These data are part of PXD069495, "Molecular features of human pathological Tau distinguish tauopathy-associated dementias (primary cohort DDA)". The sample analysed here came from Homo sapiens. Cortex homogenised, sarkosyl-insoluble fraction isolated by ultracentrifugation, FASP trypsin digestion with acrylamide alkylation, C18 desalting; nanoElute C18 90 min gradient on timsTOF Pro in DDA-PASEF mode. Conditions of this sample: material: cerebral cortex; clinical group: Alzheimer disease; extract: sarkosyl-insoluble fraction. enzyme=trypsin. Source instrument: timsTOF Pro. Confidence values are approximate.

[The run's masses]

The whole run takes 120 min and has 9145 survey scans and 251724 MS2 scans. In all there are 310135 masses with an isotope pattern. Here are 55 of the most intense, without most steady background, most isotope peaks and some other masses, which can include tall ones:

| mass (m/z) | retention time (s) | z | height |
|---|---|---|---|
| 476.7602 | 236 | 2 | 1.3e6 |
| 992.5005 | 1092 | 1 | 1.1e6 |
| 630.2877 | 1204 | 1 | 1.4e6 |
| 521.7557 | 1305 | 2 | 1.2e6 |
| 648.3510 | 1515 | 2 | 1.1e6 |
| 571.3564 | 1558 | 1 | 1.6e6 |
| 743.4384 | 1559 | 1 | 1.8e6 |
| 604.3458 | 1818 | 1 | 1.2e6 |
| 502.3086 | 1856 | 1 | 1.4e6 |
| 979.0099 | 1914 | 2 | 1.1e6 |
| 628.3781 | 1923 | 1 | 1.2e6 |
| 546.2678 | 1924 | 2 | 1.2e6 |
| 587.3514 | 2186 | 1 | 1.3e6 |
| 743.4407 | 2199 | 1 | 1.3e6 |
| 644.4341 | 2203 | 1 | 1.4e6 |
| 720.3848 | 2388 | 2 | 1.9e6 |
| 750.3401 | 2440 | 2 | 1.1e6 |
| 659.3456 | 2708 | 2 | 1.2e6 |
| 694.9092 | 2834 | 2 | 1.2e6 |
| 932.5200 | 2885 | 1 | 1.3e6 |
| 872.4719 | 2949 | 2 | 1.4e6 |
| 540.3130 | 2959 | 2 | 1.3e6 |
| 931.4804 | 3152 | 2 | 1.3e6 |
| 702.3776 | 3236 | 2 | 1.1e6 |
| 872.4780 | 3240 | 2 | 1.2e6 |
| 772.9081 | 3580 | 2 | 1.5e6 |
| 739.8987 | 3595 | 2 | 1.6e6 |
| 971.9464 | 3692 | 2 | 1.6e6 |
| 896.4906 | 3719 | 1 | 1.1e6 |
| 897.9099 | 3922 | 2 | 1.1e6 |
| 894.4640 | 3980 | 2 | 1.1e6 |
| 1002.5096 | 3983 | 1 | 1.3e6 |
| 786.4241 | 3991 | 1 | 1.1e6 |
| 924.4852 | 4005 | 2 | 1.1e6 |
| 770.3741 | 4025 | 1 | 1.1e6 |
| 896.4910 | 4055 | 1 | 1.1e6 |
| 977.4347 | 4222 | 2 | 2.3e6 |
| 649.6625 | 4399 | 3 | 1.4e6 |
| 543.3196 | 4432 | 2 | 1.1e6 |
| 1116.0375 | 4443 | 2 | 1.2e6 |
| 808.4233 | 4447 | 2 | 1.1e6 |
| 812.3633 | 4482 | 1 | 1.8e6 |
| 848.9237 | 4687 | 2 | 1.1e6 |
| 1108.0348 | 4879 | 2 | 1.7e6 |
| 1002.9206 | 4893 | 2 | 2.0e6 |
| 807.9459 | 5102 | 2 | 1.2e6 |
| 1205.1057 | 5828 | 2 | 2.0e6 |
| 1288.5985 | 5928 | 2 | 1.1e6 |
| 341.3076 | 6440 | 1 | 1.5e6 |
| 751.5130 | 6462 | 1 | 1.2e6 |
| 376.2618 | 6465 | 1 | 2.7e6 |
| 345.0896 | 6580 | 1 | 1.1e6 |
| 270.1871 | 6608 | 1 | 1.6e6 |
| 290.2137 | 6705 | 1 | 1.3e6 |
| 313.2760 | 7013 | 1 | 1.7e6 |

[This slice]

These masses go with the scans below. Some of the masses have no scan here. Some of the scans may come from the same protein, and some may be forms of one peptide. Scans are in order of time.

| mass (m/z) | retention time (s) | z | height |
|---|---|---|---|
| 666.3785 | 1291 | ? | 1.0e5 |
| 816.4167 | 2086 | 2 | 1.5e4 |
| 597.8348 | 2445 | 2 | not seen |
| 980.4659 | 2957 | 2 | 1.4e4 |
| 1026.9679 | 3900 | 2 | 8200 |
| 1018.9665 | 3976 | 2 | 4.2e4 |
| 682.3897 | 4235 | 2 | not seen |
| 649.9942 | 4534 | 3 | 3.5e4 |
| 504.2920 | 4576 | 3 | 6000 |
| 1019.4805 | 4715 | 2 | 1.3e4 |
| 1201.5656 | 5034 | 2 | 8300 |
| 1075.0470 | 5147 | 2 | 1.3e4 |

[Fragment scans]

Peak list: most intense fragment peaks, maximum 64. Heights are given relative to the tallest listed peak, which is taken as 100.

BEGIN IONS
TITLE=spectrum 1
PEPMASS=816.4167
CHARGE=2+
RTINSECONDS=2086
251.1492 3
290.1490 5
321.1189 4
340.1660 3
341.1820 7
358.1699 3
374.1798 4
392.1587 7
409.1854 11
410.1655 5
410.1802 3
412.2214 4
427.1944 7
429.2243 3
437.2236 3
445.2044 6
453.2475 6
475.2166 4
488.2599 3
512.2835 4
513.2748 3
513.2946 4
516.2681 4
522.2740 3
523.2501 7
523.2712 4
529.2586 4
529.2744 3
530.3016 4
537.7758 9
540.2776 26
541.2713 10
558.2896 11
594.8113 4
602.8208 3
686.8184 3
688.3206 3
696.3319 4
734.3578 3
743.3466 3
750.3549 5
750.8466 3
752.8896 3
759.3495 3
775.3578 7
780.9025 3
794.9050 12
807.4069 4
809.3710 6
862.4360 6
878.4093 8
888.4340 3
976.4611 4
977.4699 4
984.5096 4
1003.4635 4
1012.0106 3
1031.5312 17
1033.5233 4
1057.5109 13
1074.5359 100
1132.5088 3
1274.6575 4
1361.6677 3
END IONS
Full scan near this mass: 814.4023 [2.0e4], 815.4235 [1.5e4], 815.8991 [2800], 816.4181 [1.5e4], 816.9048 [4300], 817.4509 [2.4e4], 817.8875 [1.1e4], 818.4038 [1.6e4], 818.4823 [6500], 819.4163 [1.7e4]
Candidate sequences:
* AQASSIPVGSR[+0.9840]C[+71.0371]EVR | 0.90
Ions assigned: b4-H2O 340.1660, int(PVGS) 341.1820, b4 358.1699, b5-H2O 427.1944, b5 445.2044, y9-NH3++ 529.2586, y9++ 537.7758, b6-H2O 540.2776, b6-NH3 541.2713, b6 558.2896, y5 734.3578, y14++ 780.9025, precursor-H2O++ 807.4069, y7 878.4093, y8 977.4699, y9-NH3 1057.5109, y9 1074.5359, y11 1274.6575, y12 1361.6677

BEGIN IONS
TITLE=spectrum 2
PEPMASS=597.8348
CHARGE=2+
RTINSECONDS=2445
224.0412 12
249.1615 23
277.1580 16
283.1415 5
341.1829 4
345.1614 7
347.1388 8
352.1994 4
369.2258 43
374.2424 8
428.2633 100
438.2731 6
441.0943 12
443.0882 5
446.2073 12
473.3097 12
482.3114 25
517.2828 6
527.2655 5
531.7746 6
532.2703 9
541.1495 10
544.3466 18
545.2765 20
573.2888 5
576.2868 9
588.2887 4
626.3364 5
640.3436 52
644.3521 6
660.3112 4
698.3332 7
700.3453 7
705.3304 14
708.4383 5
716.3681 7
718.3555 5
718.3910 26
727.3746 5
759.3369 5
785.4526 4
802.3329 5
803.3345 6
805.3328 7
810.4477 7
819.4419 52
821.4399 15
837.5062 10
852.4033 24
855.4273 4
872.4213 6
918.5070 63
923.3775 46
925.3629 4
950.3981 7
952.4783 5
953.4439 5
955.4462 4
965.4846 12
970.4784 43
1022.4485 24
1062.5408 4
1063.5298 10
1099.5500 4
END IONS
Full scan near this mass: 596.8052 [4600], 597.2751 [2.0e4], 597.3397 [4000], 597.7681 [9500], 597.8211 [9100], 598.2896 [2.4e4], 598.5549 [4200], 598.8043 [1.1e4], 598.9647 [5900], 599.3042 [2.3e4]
Candidate sequences:
* YIVTC[+71.0371]AVVQK | 0.99
Ions assigned: a2 249.1615, b2 277.1580, int(C[+71.0371]AV) 345.1614, int(TC[+71.0371]A) 347.1388, y3 374.2424, int(VTC[+71.0371]A) 446.2073, y4 473.3097, y5 544.3466, y6 718.3910, y7 819.4419, y8 918.5070
Probable co-eluting peptide: MPLFEHYTR (2+), giving y4 576.2868, y5 705.3304, y6 852.4033, y7 965.4846, y8 1062.5408

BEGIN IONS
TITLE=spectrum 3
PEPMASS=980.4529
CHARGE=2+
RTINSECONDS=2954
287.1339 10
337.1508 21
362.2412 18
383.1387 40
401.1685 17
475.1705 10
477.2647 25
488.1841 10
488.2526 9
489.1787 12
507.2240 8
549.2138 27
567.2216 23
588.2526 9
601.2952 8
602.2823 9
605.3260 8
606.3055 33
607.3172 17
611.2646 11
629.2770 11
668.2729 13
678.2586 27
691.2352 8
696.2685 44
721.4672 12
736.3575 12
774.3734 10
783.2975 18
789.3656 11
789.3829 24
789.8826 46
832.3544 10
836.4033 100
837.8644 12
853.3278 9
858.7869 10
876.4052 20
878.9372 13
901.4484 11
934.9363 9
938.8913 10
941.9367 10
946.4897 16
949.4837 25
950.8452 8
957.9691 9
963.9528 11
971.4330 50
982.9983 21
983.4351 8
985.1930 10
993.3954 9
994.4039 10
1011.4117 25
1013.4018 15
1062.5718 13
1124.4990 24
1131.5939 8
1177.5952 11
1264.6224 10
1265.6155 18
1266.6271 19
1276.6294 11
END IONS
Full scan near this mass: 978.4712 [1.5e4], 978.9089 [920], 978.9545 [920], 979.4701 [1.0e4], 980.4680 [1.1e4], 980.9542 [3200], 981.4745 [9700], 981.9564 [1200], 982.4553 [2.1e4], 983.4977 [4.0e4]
Candidate sequences:
* [-17.0265]-QPC[+71.0371]PSESDIITEEDKSK | 0.99
Ions assigned: y3 362.2412, b3 383.1387, int(PSES) 401.1685, int(TEED) 475.1705, y4 477.2647, int(C[+71.0371]PSE) 488.1841, b5-H2O 549.2138, b5 567.2216, y5 606.3055, int(PSESDI) 629.2770, a6 668.2729, b6-H2O 678.2586, b6 696.2685, b7 783.2975, y14++ 789.3829, y7 836.4033, y15++ 876.4052, y8 949.4837, precursor-H2O++ 971.4330, b9-H2O 993.3954, b9-H2O M+1 994.4039, b9 1011.4117, y9 1062.5718, b10 1124.4990, y10 1177.5952, y11 1264.6224

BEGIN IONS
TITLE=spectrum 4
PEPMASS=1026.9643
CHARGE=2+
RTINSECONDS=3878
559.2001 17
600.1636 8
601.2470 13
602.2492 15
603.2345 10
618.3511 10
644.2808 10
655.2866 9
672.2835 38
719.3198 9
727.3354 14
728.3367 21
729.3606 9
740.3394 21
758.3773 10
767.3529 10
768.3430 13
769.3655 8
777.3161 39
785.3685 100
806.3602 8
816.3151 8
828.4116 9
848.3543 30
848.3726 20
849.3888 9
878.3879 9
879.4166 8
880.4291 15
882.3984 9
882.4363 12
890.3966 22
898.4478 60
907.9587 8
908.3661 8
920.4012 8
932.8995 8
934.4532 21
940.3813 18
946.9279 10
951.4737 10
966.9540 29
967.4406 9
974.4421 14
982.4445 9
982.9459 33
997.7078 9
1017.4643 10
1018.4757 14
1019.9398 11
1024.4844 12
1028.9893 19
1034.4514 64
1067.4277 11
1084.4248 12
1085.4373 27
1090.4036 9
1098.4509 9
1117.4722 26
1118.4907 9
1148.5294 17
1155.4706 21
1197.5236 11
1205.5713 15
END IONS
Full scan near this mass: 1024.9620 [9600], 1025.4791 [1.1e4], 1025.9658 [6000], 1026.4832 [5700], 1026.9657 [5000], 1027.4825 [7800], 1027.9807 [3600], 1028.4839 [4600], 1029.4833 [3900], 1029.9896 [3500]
Candidate sequences:
* LDQEDALLGSYP[+15.9949]VDDGC[+71.0371]R | 0.35
* something unlisted | 0.65
Ions assigned: b5 601.2470, b6 672.2835, b7-H2O 767.3529, b7-NH3 768.3430, b7 785.3685, y7 848.3543, b8 898.4478, b10-H2O 1024.4844, y9 1098.4509, y10 1155.4706, b11 1205.5713

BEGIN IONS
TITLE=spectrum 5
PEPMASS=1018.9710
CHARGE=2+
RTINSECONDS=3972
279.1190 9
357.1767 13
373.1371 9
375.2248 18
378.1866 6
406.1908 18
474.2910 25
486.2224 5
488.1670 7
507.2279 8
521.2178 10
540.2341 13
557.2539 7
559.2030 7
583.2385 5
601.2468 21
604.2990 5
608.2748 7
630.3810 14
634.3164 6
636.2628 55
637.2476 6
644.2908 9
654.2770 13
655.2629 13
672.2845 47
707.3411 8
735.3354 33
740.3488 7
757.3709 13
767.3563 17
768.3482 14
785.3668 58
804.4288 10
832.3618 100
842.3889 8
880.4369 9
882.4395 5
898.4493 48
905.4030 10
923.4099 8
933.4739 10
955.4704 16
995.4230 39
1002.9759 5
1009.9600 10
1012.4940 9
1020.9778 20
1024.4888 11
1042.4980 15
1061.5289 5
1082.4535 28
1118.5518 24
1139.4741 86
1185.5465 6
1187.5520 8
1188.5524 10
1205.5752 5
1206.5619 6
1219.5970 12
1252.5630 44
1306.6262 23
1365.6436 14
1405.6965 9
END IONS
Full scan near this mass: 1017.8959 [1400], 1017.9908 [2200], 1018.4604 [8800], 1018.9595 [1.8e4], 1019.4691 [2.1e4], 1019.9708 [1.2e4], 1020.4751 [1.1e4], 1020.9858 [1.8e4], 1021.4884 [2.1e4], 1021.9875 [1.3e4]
Candidate sequences:
* LDQEDALLGSYPVDDGC[+71.0371]R | 0.99
Ions assigned: b3 357.1767, int(DQE) 373.1371, y3 406.1908, b4 486.2224, y4 521.2178, b5-H2O 583.2385, b5 601.2468, a6 644.2908, b6-H2O 654.2770, b6-NH3 655.2629, b6 672.2845, a7 757.3709, b7-H2O 767.3563, b7-NH3 768.3482, b7 785.3668, y7 832.3618, b8-H2O 880.4369, b8 898.4493, b9 955.4704, y8 995.4230, precursor-H2O++ 1009.9600, b10-H2O 1024.4888, b10 1042.4980, y9 1082.4535, y10 1139.4741, b11-H2O 1187.5520, b11-NH3 1188.5524, b11 1205.5752, y11 1252.5630, y12 1365.6436

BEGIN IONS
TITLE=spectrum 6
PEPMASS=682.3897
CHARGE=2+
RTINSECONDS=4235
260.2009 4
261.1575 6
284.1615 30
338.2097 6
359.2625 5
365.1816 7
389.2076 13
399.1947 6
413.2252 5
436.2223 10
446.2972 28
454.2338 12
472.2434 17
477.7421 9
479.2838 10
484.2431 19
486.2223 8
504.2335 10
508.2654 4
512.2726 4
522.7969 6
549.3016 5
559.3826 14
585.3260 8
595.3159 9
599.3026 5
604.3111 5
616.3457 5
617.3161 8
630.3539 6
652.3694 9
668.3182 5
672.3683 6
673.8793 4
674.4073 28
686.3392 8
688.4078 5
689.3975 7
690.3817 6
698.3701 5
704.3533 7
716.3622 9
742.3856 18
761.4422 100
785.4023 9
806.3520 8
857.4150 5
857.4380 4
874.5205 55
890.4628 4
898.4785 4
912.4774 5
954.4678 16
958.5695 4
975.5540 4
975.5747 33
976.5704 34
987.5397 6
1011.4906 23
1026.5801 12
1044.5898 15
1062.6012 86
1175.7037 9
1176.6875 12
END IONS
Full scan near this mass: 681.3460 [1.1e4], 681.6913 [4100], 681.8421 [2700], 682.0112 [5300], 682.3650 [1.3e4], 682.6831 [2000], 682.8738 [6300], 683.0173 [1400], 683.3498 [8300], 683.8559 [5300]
Candidate sequences:
* STISTLSDISVLK | 0.99
Ions assigned: y2 260.2009, b3-H2O 284.1615, y3 359.2625, b4 389.2076, y4 446.2972, b5-H2O 472.2434, y9-H2O++ 479.2838, y10-H2O++ 522.7969, y5 559.3826, b6-H2O 585.3260, y12-NH3++ 630.3539, b7-H2O 672.3683, precursor-NH3++ 673.8793, y6 674.4073, y7 761.4422, y8 874.5205, y9 975.5747, y9 M+1 976.5704, y10-H2O 1044.5898, y10 1062.6012, y11 1175.7037

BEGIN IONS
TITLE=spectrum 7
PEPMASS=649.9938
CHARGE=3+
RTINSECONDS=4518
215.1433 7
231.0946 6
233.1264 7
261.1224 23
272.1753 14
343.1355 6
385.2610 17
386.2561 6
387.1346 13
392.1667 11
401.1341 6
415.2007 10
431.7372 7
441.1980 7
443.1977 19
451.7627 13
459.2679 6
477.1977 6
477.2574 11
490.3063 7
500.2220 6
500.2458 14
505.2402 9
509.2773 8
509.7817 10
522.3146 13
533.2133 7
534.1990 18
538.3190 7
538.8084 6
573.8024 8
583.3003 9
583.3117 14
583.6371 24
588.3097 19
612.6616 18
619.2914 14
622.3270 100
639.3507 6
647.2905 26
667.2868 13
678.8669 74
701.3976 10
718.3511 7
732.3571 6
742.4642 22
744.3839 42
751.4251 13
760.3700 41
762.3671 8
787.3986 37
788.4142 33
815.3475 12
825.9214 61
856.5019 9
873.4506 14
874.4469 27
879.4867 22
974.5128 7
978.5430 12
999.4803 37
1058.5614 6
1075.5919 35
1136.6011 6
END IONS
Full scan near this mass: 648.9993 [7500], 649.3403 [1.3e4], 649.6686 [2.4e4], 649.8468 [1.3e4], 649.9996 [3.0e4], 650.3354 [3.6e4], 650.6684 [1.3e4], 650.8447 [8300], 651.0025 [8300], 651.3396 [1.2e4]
Candidate sequences:
* EAPYMLPEDVFVERPR | 0.99
Ions assigned: y2 272.1753, int(PYM) 392.1667, int(PEDV) 441.1980, b4-H2O 443.1977, y7++ 451.7627, y8++ 509.2773, y8++ M+1 509.7817, y9++ 573.8024, y14+++ 583.3003, y10++ 622.3270, y5-NH3 639.3507, y11++ 678.8669, y12++ 744.3839, y13++ 825.9214, y14++ 874.4469

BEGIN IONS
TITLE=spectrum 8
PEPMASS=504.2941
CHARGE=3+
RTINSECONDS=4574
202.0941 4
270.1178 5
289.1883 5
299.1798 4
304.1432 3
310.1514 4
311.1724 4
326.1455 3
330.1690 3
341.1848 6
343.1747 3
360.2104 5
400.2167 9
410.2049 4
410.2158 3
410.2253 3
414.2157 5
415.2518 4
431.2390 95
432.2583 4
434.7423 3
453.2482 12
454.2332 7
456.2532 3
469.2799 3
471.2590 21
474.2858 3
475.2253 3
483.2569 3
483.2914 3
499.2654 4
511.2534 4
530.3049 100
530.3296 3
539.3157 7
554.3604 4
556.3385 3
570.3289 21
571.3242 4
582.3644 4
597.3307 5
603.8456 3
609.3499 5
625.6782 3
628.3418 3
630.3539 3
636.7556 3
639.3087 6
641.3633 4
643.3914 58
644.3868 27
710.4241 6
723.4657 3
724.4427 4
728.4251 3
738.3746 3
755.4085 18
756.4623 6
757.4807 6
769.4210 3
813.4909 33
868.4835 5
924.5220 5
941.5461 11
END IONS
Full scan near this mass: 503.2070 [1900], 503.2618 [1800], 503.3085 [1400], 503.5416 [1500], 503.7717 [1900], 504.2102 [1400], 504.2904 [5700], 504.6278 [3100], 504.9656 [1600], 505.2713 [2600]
Candidate sequences:
* SALQAVQGLLVAQGR | 0.99
Ions assigned: y3-NH3 343.1747, b4 400.2167, y4-NH3 414.2157, y4 431.2390, b5-H2O 453.2482, b5-NH3 454.2332, b5 471.2590, y5 530.3049, y11++ 556.3385, b6 570.3289, y6 643.3914, b8-NH3 738.3746, b8 755.4085, y7 756.4623, y8 813.4909, b9 868.4835, y9-NH3 924.5220, y9 941.5461

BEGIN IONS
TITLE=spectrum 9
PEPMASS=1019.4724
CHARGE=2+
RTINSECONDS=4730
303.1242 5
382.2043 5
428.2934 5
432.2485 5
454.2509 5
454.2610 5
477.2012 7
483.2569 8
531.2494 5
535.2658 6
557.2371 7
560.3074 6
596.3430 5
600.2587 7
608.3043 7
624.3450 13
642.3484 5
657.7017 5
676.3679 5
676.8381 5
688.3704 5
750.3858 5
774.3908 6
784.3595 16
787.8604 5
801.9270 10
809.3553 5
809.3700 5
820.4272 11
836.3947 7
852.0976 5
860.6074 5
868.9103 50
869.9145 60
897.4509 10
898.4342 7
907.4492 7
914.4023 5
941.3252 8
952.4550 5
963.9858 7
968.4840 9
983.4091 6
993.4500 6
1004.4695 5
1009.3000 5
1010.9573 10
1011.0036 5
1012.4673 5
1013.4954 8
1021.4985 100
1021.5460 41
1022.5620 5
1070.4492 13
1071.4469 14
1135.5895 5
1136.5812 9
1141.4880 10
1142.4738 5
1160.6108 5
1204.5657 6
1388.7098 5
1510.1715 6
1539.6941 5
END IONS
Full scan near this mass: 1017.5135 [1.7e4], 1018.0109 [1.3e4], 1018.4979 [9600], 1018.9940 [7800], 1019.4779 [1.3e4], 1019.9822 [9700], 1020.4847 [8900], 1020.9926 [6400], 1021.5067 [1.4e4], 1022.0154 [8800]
Candidate sequences:
* WDPTGNLLASC[+71.0371]SDDMTLK | 0.90
Ions assigned: int(PTGNL) 483.2569, b5 557.2371, int(PTGNLL) 596.3430, b7 784.3595, y7 809.3700, y16++ 868.9103, b8 897.4509, b9 968.4840, y8 983.4091, precursor-NH3++ 1010.9573, y9 1070.4492, y9 M+1 1071.4469, y10 1141.4880

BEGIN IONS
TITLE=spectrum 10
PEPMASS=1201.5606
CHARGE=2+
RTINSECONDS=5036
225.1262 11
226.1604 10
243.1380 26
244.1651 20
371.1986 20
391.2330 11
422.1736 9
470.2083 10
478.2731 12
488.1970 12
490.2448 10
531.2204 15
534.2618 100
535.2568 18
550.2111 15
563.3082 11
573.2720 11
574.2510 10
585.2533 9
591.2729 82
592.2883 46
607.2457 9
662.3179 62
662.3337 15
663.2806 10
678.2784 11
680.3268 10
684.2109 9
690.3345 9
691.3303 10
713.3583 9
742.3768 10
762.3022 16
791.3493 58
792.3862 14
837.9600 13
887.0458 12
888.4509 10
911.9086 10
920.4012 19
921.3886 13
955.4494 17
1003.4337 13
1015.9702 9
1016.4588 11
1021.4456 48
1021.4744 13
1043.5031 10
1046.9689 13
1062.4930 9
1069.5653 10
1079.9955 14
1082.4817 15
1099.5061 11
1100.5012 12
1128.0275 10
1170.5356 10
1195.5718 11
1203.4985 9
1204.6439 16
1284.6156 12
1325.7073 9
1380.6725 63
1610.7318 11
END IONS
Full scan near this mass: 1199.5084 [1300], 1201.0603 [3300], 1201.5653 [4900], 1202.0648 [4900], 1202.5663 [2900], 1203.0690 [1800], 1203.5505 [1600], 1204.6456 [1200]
Candidate sequences:
* [+43.0058]-SLQYGAEETPLAGSYGAADSFPK | 0.75
* something unlisted | 0.25
Ions assigned: y2 244.1651, y3 391.2330, b4 535.2568, y8 792.3862, b8 921.3886, y9 955.4494, y20++ 1015.9702, y21++ 1079.9955, y11-NH3 1082.4817, y11 1099.5061, y11 M+1 1100.5012, y22-NH3++ 1128.0275, y12 1170.5356, y14 1380.6725, b15 1610.7318

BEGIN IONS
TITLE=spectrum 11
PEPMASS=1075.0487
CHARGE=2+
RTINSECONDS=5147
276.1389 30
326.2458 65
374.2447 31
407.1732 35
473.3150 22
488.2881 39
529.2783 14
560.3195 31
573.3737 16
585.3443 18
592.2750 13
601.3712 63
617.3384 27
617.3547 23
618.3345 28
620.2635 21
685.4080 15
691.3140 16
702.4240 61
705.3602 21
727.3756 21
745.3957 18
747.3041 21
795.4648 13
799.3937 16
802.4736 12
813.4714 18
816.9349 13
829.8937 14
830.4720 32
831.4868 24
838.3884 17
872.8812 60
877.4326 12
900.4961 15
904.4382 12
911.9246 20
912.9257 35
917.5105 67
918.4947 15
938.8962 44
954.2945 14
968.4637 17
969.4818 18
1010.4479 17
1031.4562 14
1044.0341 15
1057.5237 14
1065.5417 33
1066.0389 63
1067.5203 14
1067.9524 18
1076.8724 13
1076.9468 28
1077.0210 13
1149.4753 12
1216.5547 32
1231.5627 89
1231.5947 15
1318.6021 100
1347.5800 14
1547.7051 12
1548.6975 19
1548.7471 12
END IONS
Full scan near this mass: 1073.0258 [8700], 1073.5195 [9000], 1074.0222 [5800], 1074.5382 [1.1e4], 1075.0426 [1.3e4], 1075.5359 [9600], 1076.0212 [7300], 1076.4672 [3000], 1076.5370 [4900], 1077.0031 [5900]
Candidate sequences: no reliable match
Several fragments fit a peptide of similar m/z: VLLFQTQSPEEMQGWINK (2+), giving b3 326.2458, b4 473.3150, y4 560.3195, b5 601.3712, y5 617.3384, y6 745.3957, b7 830.4720, b8 917.5105, y11 1318.6021

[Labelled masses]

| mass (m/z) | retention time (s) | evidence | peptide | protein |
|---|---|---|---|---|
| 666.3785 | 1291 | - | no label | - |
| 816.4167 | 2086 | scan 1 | AQASSIPVGSR[+0.9840]C[+71.0371]EVR | TBCB |
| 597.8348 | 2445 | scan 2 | YIVTC[+71.0371]AVVQK | DYNLT3 |
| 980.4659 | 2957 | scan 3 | [-17.0265]-QPC[+71.0371]PSESDIITEEDKSK | PSIP1 |
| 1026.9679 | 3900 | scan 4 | LDQEDALLGSYP[+15.9949]VDDGC[+71.0371]R (only a guess) | TBCB, if the peptide is right |
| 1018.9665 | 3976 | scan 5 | LDQEDALLGSYPVDDGC[+71.0371]R | TBCB |
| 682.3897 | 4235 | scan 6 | STISTLSDISVLK | EFR3B |
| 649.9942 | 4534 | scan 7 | EAPYMLPEDVFVERPR | EFR3B |
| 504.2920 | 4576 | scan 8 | SALQAVQGLLVAQGR | AGT |
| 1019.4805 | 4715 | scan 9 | WDPTGNLLASC[+71.0371]SDDMTLK | TBL1XR1 |
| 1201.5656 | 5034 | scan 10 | [+43.0058]-SLQYGAEETPLAGSYGAADSFPK (uncertain) | RRAGC, if the peptide is right |
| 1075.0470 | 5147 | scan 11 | no label | - |

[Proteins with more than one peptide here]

- Scans 1 and 5: 2 peptides of Tubulin-folding cofactor B (TBCB, Q99426). These scans cover residues 67-84 and 154-168 of its 244 residues. Scan 4 may belong here too.
- Scans 6 and 7: 2 peptides of Protein EFR3 homolog B (EFR3B, Q9Y2G0). These scans cover residues 492-504 and 626-641 of its 817 residues.